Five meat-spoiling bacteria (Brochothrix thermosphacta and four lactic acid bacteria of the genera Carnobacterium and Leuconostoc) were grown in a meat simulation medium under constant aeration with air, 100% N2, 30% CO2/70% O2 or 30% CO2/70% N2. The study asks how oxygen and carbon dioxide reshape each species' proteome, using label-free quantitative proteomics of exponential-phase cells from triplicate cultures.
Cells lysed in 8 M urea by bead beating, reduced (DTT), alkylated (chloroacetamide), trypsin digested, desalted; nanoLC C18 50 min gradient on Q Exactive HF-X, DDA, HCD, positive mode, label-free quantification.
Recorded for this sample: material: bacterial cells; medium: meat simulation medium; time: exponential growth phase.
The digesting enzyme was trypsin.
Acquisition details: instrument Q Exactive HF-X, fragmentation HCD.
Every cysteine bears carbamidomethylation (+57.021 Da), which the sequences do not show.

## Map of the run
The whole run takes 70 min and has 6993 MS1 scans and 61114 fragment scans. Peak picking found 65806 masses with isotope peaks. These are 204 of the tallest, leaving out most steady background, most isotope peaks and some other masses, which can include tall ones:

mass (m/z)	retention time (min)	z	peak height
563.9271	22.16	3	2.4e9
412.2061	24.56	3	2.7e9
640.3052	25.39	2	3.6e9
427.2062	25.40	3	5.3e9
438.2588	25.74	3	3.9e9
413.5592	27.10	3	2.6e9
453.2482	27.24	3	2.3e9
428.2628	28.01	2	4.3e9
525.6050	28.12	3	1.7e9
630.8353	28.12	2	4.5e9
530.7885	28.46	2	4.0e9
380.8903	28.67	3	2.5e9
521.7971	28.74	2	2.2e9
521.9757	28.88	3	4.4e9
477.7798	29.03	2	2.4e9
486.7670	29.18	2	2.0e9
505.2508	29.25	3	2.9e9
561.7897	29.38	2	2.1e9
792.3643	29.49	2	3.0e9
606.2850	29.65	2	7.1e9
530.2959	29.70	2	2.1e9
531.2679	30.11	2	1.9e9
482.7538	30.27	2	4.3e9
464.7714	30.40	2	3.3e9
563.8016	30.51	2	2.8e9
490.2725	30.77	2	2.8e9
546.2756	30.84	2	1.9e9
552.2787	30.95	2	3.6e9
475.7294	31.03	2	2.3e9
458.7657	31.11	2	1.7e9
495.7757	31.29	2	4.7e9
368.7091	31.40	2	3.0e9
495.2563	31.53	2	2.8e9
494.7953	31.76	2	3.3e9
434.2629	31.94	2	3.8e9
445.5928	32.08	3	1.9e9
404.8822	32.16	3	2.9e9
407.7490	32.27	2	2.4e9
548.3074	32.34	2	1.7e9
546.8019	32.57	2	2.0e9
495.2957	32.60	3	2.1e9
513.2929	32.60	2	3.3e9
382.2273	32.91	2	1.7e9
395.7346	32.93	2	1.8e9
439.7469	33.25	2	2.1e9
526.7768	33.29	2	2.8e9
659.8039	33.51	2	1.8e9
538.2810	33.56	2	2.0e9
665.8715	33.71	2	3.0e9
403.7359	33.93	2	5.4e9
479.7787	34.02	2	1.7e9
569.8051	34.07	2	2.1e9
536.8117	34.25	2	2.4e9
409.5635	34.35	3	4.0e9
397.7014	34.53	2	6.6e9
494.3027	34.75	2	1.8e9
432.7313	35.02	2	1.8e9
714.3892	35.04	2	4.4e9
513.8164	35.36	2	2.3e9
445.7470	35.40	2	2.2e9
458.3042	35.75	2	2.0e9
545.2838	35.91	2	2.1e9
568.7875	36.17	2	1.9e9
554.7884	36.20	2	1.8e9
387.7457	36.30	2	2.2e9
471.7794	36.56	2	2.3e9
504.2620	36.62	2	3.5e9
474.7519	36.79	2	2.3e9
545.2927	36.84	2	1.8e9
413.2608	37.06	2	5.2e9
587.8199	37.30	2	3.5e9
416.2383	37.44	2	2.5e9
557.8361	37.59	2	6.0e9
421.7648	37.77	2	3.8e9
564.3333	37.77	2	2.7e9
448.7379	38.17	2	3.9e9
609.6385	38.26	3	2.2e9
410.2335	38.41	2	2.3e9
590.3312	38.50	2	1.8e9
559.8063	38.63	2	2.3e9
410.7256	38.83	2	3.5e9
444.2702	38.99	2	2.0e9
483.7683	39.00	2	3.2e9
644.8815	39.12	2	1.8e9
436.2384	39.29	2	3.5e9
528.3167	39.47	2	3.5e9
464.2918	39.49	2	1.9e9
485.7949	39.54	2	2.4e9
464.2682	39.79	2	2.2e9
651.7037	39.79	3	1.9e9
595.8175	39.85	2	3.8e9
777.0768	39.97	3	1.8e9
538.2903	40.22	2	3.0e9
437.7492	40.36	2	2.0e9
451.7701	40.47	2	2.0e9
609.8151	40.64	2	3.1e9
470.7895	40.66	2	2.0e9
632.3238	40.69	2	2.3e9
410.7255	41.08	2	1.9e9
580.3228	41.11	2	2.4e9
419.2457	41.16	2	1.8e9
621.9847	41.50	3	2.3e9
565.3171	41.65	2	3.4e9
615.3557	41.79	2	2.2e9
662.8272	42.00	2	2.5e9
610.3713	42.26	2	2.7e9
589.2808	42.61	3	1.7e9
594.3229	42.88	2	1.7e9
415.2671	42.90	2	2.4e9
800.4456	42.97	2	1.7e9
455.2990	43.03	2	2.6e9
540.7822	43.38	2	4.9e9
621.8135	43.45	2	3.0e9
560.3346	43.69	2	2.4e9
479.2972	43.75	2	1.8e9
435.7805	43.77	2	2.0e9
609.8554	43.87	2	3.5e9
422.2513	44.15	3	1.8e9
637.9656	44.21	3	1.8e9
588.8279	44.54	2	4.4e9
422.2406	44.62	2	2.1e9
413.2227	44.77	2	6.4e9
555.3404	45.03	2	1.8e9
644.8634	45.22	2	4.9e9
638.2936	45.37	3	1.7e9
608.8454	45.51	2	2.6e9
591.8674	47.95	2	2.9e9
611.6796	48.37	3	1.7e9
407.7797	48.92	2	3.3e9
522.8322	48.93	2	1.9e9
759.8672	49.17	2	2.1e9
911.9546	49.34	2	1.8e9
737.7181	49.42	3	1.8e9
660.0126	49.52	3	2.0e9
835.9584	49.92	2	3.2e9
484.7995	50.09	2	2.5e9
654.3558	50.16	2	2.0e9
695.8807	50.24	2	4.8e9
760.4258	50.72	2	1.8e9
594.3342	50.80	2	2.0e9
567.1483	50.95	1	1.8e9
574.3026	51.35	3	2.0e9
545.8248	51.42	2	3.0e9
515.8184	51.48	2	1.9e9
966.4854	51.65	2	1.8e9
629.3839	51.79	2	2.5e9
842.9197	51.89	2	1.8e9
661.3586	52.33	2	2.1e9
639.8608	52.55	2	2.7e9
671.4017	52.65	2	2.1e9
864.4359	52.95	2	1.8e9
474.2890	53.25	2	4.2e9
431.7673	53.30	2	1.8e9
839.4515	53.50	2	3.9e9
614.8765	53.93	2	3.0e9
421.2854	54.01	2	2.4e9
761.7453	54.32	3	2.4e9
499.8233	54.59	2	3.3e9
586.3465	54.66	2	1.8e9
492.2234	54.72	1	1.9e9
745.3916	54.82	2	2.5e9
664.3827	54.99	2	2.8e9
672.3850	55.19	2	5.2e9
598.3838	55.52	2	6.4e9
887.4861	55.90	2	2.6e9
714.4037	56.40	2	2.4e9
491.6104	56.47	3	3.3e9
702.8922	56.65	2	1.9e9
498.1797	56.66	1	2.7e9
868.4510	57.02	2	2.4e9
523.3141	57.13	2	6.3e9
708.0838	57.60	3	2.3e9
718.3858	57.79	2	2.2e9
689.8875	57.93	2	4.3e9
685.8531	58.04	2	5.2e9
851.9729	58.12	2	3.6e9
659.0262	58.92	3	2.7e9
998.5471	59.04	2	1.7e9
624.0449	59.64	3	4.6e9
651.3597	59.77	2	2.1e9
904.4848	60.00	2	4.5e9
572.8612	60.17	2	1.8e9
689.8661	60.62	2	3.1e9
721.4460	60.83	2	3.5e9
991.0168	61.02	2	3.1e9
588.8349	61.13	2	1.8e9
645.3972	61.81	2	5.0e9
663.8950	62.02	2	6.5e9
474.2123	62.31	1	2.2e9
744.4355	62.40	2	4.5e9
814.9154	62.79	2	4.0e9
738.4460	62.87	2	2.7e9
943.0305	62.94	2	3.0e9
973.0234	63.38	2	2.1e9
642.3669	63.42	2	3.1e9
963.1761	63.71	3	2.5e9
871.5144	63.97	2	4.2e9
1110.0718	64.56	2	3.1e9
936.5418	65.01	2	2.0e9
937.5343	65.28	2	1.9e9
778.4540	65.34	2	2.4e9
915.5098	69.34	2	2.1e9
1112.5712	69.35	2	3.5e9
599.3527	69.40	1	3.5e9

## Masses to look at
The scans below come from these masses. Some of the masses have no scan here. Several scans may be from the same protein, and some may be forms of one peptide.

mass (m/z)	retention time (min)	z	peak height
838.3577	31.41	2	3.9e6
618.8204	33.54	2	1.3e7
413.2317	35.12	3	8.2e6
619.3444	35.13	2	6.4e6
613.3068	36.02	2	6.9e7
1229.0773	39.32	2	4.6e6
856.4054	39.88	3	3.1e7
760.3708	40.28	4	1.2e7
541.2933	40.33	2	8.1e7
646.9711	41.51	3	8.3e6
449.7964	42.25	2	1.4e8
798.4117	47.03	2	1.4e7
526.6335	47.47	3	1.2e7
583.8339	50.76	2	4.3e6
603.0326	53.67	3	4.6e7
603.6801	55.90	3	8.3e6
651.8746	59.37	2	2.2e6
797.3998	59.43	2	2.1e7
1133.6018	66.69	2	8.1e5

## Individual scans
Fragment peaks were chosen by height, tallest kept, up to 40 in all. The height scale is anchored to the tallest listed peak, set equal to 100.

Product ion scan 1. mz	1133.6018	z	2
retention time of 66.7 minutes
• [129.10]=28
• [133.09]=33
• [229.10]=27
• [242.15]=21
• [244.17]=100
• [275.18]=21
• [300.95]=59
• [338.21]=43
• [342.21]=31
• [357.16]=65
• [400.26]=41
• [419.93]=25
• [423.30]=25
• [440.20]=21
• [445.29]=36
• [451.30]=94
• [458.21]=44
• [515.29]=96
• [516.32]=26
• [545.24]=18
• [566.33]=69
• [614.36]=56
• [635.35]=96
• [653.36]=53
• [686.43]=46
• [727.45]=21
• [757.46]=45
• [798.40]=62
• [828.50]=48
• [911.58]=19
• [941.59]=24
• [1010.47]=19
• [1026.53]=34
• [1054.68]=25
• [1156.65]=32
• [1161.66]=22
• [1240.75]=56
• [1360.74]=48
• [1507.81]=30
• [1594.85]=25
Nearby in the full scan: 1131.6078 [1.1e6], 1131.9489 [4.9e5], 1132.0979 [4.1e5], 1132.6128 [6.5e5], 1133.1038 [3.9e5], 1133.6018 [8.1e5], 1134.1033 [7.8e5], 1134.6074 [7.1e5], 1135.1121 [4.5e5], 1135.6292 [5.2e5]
Fragment assignments:
244.17 y2
515.29 y5
357.16 PMQ internal
614.36 y6
1360.74 y13
458.21 TPMQ internal
400.26 y4
1026.53 y19 2+
1156.65 y11
1507.81 y14
129.10 y1-H2O
1594.85 y15
727.45 y7
911.58 y9
Best match: LTPMQTSFGFNMLAIVN(deam)GVPK
Confidence: 0.99
Other possibilities: none
From: DNA gyrase subunit A (gyrA, A0A2R8A4Q2)

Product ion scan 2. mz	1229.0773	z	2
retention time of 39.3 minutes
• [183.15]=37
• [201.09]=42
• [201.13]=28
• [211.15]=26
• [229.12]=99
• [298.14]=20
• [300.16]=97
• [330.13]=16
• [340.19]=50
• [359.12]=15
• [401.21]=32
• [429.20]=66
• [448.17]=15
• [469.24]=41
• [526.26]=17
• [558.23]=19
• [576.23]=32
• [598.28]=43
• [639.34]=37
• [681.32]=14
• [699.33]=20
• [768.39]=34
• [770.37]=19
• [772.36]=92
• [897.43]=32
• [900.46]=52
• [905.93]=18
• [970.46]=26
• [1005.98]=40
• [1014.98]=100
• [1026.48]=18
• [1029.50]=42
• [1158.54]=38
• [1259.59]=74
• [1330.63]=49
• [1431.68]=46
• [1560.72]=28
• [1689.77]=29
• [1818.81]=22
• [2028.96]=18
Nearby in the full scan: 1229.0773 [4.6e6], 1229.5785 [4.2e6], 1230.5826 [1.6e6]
Fragment assignments:
1014.98 y18 2+
229.12 b2
300.16 b3
772.36 y7
1259.59 y11
429.20 b4
900.46 y8
340.19 EPI internal
1330.63 y12
1431.68 y13
598.28 PIEEE internal
201.09 y2-H2O
1029.50 y9
469.24 EPIE internal
1005.98 y18-H2O 2+
1158.54 y10
639.34 b6
183.15 PI-CO internal
768.39 b7
576.23 y5
897.43 b8
401.21 a4
1689.77 y15
201.13 a2
1560.72 y14
211.15 PI internal
1818.81 y16
699.33 PIEEET internal
298.14 AEP internal
558.23 y5-H2O
2028.96 y18
1026.48 b9
526.26 b5
330.13 EAE internal
448.17 y4
359.12 NDE internal
Best match: VEAEPIEEETATEEKPVQNDEA
Confidence: 0.99
Other possibilities: none
From: DNA gyrase subunit A (gyrA, A0A2R8A4Q2)

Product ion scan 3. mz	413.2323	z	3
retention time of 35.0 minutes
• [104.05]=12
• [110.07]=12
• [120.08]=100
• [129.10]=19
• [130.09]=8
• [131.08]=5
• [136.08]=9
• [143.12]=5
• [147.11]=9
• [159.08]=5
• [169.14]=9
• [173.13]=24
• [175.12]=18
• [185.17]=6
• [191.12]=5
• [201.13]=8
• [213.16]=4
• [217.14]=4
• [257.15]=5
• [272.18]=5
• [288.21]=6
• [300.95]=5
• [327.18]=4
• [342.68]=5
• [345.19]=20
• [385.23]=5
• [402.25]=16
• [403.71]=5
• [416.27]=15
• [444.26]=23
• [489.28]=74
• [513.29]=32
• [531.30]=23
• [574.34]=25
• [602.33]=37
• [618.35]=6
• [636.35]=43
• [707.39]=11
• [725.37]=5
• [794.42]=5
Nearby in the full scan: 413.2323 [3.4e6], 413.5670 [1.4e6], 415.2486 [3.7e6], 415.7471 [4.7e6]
Fragment assignments:
120.08 F immonium
489.28 y4
636.35 y5
602.33 b6
513.29 b5-H2O
574.34 a6
444.26 b4
531.30 b5
345.19 b3
175.12 y1
402.25 y3
416.27 a4
707.39 y6
288.21 y2
618.35 y5-H2O
257.15 b5-H2O 2+
794.42 y7
131.08 SA-CO internal
159.08 SA internal
385.23 y3-NH3
327.18 b3-H2O
Best match: RTSVSAFSNIR
Confidence: 0.99
Other possibilities: none
From: DNA gyrase subunit A (gyrA, A0A2R8A4Q2)

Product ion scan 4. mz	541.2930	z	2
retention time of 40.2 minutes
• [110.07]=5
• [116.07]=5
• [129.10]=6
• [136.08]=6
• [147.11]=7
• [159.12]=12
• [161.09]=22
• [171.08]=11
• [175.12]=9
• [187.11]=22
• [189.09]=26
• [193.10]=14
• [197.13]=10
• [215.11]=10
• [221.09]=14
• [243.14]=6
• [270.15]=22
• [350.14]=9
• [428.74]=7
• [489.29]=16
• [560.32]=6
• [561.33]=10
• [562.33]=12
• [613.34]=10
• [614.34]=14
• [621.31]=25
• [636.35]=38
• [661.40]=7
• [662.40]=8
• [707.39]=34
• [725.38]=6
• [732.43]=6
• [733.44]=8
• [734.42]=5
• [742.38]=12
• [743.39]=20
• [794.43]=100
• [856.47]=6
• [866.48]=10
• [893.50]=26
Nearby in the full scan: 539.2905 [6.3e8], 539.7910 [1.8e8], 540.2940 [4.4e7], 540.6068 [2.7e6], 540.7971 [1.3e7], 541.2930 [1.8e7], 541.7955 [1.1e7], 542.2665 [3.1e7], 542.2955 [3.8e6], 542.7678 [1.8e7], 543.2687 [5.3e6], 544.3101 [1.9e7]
Relative to scan 3, the neutral mass is about 156.10 Da lighter. Recurring here: scan 3's y1, y4, y5, y6 and y7. Shifted by that mass: that scan's b3 to 189.09 (b2 here).
Fragment assignments:
794.43 y7
636.35 y5
707.39 y6
893.50 y8
189.09 b2
187.11 SV internal
270.15 b3-H2O
161.09 a2
489.29 y4
159.12 SV-CO internal
171.08 b2-H2O
175.12 y1
Best match: TSVSAFSNIR
Confidence: 0.99
Other possibilities: none
From: DNA gyrase subunit A (gyrA, A0A2R8A4Q2)

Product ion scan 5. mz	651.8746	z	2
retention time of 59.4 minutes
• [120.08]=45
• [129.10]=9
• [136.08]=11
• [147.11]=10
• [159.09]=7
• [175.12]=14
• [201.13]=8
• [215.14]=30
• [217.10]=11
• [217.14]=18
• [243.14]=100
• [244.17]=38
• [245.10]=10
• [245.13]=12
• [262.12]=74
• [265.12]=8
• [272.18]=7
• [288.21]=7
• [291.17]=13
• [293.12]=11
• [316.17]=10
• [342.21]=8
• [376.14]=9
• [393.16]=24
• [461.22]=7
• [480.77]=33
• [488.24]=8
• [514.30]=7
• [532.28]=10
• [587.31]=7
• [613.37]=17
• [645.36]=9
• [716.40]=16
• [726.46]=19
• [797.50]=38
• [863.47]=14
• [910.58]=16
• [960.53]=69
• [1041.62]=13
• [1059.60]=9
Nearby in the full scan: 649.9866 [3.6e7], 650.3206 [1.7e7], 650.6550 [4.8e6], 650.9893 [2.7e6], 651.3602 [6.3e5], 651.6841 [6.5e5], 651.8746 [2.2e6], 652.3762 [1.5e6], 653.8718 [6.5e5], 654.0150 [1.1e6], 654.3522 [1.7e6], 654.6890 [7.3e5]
Fragment assignments:
262.12 b2
120.08 F immonium
244.17 y2
797.50 y8
393.16 b3
726.46 y7
217.14 ML-CO internal
613.37 y6
910.58 y9
1041.62 y10
245.13 ML internal
147.11 y1
245.10 b2-NH3
129.10 y1-H2O
376.14 b3-NH3
488.24 b4-H2O
514.30 y5
Best match: FNMLAIVNGVPK
Confidence: 0.99
Other possibilities: none
From: DNA gyrase subunit A (gyrA, A0A2R8A4Q2)

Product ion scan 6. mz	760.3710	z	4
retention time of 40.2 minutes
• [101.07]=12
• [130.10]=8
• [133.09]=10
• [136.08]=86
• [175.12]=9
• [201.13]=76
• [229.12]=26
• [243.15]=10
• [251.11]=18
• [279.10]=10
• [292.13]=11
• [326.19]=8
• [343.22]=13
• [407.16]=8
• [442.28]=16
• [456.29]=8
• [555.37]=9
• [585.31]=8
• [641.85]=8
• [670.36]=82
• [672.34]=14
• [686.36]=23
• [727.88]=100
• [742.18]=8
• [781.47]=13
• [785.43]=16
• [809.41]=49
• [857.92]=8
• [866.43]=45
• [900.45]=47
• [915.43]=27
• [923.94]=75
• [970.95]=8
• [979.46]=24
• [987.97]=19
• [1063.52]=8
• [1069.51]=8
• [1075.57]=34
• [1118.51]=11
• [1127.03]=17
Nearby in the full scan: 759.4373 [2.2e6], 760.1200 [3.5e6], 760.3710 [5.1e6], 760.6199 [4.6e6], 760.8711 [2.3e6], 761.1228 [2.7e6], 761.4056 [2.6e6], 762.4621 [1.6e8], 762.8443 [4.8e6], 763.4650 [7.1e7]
Fragment assignments:
727.88 y13 2+
136.08 Y immonium
670.36 y12 2+
201.13 a2
923.94 y16 2+
809.41 y14 2+
900.45 b8
866.43 y15 2+
915.43 y16-NH3 2+
229.12 b2
979.46 y17-NH3 2+
686.36 b6
987.97 y17 2+
251.11 DY-CO internal
1127.03 y19 2+
785.43 b7
781.47 y7
343.22 y3
101.07 Q immonium
292.13 YQ internal
1118.51 y19-NH3 2+
279.10 DY internal
243.15 NK internal
555.37 y5
175.12 y1
407.16 DYQ internal
1069.51 y18 2+
857.92 y15-NH3 2+
585.31 b5
326.19 y3-NH3
1063.52 b9
641.85 y11 2+
Best match: DINKNTVDYQDNYDGSEREPEVLPAR isolated at M+1
Confidence: 0.99
Other possibilities: none
From: DNA gyrase subunit A (gyrA, A0A2R8A4Q2)

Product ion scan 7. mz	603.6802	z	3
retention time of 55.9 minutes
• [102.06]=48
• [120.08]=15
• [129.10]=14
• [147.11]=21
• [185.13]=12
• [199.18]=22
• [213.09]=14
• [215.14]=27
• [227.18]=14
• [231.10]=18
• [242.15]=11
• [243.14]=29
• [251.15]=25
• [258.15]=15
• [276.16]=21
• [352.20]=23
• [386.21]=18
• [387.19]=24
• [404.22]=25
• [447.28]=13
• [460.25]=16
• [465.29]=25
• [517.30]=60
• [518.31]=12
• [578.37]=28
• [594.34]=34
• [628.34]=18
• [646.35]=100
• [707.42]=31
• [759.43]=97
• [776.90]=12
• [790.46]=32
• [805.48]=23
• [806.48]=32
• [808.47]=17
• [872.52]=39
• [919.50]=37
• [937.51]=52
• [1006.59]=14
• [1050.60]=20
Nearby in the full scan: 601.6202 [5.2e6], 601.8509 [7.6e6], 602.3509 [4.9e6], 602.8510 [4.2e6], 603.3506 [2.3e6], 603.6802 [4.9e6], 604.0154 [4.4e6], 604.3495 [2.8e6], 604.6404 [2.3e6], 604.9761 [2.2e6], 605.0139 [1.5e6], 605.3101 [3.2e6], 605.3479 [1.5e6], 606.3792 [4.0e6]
Fragment assignments:
646.35 y5
759.43 y6
517.30 y4
937.51 b8
102.06 E immonium
872.52 y7
919.50 b8-H2O
790.46 b7-H2O
707.42 b6
243.14 IE internal
578.37 b5
215.14 TI internal
251.15 b2
465.29 b4
404.22 y3
387.19 y3-NH3
352.20 b3
199.18 II-CO internal
147.11 y1
276.16 y2
1050.60 b9
628.34 y5-H2O
386.21 y3-H2O
231.10 ET internal
808.47 b7
460.25 b8-H2O 2+
258.15 y2-H2O
129.10 y1-H2O
213.09 ET-H2O internal
227.18 II internal
447.28 b4-H2O
242.15 IQ internal
Best match: IHTIIETELLEIQEK
Confidence: 0.99
Other possibilities: none
From: DNA gyrase subunit A (gyrA, A0A2R8A4Q2)

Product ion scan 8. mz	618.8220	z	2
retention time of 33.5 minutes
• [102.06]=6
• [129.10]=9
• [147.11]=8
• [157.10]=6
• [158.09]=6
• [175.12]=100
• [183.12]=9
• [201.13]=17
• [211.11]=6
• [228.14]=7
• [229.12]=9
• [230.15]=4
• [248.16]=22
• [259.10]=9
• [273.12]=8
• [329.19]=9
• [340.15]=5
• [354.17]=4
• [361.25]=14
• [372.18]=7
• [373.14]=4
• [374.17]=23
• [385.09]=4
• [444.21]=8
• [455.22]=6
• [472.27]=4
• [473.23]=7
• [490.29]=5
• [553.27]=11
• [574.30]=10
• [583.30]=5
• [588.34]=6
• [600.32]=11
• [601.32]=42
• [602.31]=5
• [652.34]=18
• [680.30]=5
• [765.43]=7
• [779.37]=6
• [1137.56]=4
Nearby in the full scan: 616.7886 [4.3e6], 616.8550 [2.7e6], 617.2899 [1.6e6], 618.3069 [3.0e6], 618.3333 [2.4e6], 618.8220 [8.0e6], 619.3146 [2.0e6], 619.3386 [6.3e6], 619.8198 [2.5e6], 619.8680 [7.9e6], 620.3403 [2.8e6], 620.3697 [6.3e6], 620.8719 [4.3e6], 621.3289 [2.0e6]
Fragment assignments:
652.34 y6
201.13 y2-NH3
553.27 y5
129.10 a2
147.11 y1
765.43 y7
157.10 b2
102.06 E immonium
588.34 y6-CH4SO
1137.56 y11
Best match: VGEDAIVSTM(ox)AK
Confidence: 0.99
Other possibilities: none
From: DNA gyrase subunit A (gyrA, A0A2R8A4Q2)

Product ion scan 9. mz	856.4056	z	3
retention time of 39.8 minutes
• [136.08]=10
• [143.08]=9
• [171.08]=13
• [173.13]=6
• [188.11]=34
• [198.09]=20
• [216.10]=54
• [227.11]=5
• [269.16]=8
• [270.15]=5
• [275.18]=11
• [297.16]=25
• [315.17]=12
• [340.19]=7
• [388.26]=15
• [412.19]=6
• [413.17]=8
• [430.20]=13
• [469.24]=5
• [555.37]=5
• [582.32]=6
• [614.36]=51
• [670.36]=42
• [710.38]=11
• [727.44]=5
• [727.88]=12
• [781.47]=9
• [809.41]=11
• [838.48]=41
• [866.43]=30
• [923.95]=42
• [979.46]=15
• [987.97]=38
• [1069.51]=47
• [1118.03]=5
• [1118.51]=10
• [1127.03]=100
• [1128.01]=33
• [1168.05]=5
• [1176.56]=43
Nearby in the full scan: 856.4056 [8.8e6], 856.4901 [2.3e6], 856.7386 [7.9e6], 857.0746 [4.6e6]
Fragment assignments:
1127.03 y19 2+
216.10 b2
1069.51 y18 2+
1176.56 y20 2+
923.95 y16 2+
670.36 y12 2+
987.97 y17 2+
188.11 a2
866.43 y15 2+
297.16 b3-H2O
198.09 b2-H2O
979.46 y17-NH3 2+
430.20 b4
315.17 b3
727.88 y13 2+
809.41 y14 2+
1118.51 y19-NH3 2+
136.08 Y immonium
781.47 y7
413.17 b4-NH3
412.19 b4-H2O
555.37 y5
1168.05 y20-NH3 2+
227.11 EP internal
Best match: NTVDYQDNYDGSEREPEVLPAR
Confidence: 0.99
Other possibilities: none
From: DNA gyrase subunit A (gyrA, A0A2R8A4Q2)

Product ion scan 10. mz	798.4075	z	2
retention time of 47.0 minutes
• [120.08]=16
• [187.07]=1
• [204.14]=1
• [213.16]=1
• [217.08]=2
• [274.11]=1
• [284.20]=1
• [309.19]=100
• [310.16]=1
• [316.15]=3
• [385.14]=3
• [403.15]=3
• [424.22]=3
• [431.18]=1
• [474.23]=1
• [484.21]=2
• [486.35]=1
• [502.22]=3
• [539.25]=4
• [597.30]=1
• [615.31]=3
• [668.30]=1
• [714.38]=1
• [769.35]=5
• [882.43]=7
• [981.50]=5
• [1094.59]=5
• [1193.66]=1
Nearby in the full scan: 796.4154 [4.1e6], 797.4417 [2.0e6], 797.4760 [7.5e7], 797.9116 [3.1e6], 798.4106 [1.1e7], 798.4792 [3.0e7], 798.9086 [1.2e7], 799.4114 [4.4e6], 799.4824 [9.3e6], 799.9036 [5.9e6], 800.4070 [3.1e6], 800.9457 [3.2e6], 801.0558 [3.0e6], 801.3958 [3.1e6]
Fragment assignments:
882.43 y8
981.50 y9
769.35 y7
1094.59 y10
539.25 y5
424.22 y4
502.22 b5
385.14 b4-H2O
403.15 b4
316.15 SEV internal
615.31 b6
484.21 b5-H2O
668.30 y6
204.14 y2
474.23 a5
1193.66 y11
431.18 DSEV internal
187.07 b2
274.11 b3
597.30 b6-H2O
714.38 b7
Best match: ADSEVLVITEN(deam)GYGK
Confidence: 0.99
Other possibilities: none
From: DNA gyrase subunit A (gyrA, A0A2R8A4Q2)

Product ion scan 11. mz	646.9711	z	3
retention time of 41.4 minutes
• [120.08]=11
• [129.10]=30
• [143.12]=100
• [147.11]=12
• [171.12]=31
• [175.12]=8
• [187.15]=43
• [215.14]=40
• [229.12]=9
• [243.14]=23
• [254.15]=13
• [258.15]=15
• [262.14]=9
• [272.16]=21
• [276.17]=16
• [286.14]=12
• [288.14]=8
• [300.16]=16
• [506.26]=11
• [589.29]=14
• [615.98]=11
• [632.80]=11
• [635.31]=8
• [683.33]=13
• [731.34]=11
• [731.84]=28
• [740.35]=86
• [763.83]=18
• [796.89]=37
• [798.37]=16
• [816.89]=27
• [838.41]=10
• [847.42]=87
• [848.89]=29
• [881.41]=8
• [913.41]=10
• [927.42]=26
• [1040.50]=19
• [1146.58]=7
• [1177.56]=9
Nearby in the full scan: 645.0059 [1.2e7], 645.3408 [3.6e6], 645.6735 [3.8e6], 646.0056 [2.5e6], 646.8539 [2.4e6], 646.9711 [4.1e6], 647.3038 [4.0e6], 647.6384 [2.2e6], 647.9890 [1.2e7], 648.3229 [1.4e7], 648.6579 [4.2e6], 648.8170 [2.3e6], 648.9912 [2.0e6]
Fragment assignments:
215.14 a2
848.89 y15 2+
731.84 y13-CH4SO 2+
816.89 y15-CH4SO 2+
243.14 b2
272.16 a3
763.83 y13 2+
300.16 b3
913.41 y16 2+
175.12 y1
881.41 y16-CH4SO 2+
Best match: IEGITDLTDESDRDGM(ox)R
Confidence: 0.90
Other possibilities: none
From: DNA gyrase subunit A (gyrA, A0A2R8A4Q2)

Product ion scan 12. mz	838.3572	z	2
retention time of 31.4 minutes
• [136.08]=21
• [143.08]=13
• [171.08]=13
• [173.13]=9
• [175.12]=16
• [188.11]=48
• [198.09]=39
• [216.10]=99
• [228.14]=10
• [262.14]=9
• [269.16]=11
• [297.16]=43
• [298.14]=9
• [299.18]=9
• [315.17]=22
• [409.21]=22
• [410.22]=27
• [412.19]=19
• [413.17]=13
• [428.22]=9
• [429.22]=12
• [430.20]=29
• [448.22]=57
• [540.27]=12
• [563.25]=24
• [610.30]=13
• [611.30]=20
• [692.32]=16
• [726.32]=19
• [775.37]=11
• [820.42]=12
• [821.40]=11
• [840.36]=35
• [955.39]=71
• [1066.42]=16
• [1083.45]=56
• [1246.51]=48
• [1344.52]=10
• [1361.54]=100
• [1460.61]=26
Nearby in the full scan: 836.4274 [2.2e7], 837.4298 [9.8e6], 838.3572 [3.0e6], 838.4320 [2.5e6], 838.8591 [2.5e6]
Compared with scan 9, the neutral mass is about 891.50 Da lighter. The peaks in common include that scan's b2, b3 and b4.
Fragment assignments:
1361.54 y11
216.10 b2
955.39 y8
448.22 y4
1083.45 y9
1246.51 y10
188.11 a2
297.16 b3-H2O
198.09 b2-H2O
840.36 y7
430.20 b4
1460.61 y12
563.25 y5
315.17 b3
136.08 Y immonium
412.19 b4-H2O
726.32 y6
1066.42 y9-NH3
175.12 y1
413.17 b4-NH3
1344.52 y11-NH3
298.14 b3-NH3
Best match: NTVDYQDNYDGSER
Confidence: 0.99
Other possibilities: none
From: DNA gyrase subunit A (gyrA, A0A2R8A4Q2)

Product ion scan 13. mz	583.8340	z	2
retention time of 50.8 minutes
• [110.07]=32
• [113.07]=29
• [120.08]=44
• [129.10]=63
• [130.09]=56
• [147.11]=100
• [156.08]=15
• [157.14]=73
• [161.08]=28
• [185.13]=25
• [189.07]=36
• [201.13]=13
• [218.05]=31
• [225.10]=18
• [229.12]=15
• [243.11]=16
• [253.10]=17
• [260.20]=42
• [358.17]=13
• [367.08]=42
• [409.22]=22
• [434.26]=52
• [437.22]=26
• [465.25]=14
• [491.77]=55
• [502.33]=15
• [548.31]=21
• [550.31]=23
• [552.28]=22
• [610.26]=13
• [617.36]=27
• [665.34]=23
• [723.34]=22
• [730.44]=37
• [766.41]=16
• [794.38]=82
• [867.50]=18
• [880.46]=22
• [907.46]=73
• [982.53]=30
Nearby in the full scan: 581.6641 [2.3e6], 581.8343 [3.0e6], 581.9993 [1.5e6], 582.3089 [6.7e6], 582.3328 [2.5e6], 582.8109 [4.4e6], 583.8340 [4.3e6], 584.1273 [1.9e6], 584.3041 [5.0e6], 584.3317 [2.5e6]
Fragment assignments:
147.11 y1
794.38 b7
907.46 b8
157.14 a2
129.10 y1-H2O
130.09 y1-NH3
491.77 y8 2+
434.26 y7 2+
260.20 y2
730.44 y6
110.07 H immonium
982.53 y8
617.36 y5
437.22 b4
185.13 b2
665.34 b6
550.31 b5
409.22 a4
548.31 y9 2+
867.50 y7
225.10 DH-CO internal
253.10 DH internal
502.33 y4
229.12 LD internal
358.17 IDE internal
201.13 LD-CO internal
Best match: ALDHIDEIIK
Confidence: 0.99
Other possibilities: none
From: DNA gyrase subunit A (gyrA, A0A2R8A4Q2)

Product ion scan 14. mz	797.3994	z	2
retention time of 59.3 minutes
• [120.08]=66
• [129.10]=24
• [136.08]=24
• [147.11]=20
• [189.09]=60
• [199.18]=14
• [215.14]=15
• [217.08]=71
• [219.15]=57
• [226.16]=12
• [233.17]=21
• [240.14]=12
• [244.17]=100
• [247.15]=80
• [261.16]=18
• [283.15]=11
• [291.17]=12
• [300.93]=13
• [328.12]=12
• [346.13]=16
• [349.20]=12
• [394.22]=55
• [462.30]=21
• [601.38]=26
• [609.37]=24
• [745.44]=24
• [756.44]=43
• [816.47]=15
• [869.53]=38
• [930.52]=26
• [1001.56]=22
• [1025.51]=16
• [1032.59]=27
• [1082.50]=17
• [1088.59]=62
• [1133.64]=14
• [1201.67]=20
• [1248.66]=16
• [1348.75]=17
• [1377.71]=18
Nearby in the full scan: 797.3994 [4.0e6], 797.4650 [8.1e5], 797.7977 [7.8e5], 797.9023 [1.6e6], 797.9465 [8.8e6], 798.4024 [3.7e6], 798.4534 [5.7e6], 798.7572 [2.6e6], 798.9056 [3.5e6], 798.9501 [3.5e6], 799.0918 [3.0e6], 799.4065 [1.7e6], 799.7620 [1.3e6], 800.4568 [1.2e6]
Fragment assignments:
217.08 b2
120.08 F immonium
189.09 a2
756.44 y6
869.53 y7
1032.59 y8
129.10 y1-H2O
609.37 y5
136.08 Y immonium
462.30 y4
147.11 y1
1377.71 y11
1248.66 y10
346.13 b3
1133.64 y9
328.12 b3-H2O
Best match: SEEDTYLFFTTLK
Confidence: 0.99
Other possibilities: none
From: DNA gyrase subunit A (gyrA, A0A2R8A4Q2)
Likely interfering peptide: FVFLSANAGSPFIPK (2+), giving y2 244.17, b2 247.15, b3 394.22, y5 601.38, y7 745.44, y8 816.47, y9 930.52, y10 1001.56, y11 1088.59, y12 1201.67, y13 1348.75

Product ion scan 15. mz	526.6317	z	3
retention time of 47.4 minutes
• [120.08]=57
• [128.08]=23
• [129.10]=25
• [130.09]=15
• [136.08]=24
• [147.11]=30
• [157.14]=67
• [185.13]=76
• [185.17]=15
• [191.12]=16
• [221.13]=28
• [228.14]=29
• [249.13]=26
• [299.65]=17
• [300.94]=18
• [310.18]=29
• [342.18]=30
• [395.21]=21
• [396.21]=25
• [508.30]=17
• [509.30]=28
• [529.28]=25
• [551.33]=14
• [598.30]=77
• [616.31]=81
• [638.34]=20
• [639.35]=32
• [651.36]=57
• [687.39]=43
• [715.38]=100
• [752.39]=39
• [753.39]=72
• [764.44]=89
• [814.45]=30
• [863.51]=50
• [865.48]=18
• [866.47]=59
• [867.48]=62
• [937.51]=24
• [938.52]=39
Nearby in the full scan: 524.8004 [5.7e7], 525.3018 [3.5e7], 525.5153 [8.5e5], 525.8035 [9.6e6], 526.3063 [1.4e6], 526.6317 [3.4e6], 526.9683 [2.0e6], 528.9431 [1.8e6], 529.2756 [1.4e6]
Fragment assignments:
715.38 b7
764.44 y6
616.31 b6
598.30 b6-H2O
651.36 y5
863.51 y7
687.39 a7
342.18 LNN internal
814.45 b8
147.11 y1
310.18 y2
228.14 LN internal
129.10 y1-H2O
529.28 b5
136.08 Y immonium
299.65 b6-H2O 2+
130.09 y1-NH3
Best match: RDVSASVVLNNLYK
Confidence: 0.99
Other possibilities: none
From: DNA gyrase subunit A (gyrA, A0A2R8A4Q2)

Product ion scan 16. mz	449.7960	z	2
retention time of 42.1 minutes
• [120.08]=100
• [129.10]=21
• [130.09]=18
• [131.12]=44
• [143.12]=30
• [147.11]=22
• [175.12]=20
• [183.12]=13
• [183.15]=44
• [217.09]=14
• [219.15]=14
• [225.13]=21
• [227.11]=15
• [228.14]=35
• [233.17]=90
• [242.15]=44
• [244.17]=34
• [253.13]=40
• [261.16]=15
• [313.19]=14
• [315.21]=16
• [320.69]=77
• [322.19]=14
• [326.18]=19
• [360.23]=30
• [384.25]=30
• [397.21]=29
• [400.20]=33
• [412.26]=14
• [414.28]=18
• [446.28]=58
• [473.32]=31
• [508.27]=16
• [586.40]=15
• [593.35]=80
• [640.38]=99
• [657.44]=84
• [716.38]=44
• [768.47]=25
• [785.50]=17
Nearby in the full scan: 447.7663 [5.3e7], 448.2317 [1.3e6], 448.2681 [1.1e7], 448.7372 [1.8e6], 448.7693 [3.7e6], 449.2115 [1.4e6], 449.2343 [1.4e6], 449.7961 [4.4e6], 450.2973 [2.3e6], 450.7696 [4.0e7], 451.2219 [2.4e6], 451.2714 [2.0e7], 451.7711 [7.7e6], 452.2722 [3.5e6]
Fragment assignments:
657.44 y6
242.15 b2
473.32 y4
360.23 y3
768.47 y7-NH3
147.11 y1
225.13 b2-NH3
129.10 y1-H2O
130.09 y1-NH3
785.50 y7
586.40 y5
412.26 AIIN internal
313.19 b3
Best match: IQAIINVK
Confidence: 0.99
Other possibilities: none
From: DNA gyrase subunit A (gyrA, A0A2R8A4Q2)

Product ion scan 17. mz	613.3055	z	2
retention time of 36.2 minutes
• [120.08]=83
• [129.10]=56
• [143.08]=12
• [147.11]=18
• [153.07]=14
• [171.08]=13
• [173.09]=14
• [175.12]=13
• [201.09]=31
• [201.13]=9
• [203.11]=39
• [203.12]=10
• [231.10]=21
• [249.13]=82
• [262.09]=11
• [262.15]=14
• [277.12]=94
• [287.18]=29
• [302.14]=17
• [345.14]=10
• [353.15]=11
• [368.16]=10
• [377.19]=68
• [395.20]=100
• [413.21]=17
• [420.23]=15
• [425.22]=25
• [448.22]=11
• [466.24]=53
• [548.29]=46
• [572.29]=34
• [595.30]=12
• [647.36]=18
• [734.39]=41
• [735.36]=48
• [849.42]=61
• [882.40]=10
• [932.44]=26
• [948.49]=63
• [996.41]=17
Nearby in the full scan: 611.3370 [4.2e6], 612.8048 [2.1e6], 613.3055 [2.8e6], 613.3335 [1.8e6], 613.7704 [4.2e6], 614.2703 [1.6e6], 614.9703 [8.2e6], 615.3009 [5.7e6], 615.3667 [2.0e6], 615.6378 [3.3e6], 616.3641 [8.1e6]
Fragment assignments:
277.12 b2
120.08 F immonium
249.13 a2
948.49 y9
849.42 y8
466.24 y9-NH3 2+
548.29 y5
734.39 y7
647.36 y6
302.14 VDS internal
175.12 y1
Best match: FEVDSVSQTGR isolated at M+1
Confidence: 0.99
Other possibilities: none
From: DNA gyrase subunit A (gyrA, A0A2R8A4Q2)

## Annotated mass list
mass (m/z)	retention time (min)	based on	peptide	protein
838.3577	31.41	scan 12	NTVDYQDNYDGSER	gyrA
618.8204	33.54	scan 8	VGEDAIVSTM(ox)AK	gyrA
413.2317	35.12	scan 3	RTSVSAFSNIR	gyrA
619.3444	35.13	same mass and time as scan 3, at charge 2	RTSVSAFSNIR	gyrA
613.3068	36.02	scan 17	FEVDSVSQTGR isolated at M+1	gyrA
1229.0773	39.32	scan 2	VEAEPIEEETATEEKPVQNDEA	gyrA
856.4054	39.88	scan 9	NTVDYQDNYDGSEREPEVLPAR	gyrA
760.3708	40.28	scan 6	DINKNTVDYQDNYDGSEREPEVLPAR isolated at M+1	gyrA
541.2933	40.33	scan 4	TSVSAFSNIR	gyrA
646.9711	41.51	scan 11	IEGITDLTDESDRDGM(ox)R	gyrA
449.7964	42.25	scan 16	IQAIINVK	gyrA
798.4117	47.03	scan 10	ADSEVLVITEN(deam)GYGK	gyrA
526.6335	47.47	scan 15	RDVSASVVLNNLYK	gyrA
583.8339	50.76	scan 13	ALDHIDEIIK	gyrA
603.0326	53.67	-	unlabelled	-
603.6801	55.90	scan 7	IHTIIETELLEIQEK	gyrA
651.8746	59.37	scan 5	FNMLAIVNGVPK	gyrA
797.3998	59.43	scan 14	SEEDTYLFFTTLK	gyrA
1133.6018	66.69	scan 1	LTPMQTSFGFNMLAIVN(deam)GVPK	gyrA

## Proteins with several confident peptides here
- Scans 1, 2, 3, 4, 5, 6, 7, 8, 9, 10, 11, 12, 13, 14, 15, 16 and 17: 17 peptides of DNA gyrase subunit A (gyrA, A0A2R8A4Q2). These scans cover residues 138-163, 286-302, 309-343, 386-395, 464-478, 598-605, 608-620, 625-635, 708-722, 775-785 and 795-828 of its 828 residues.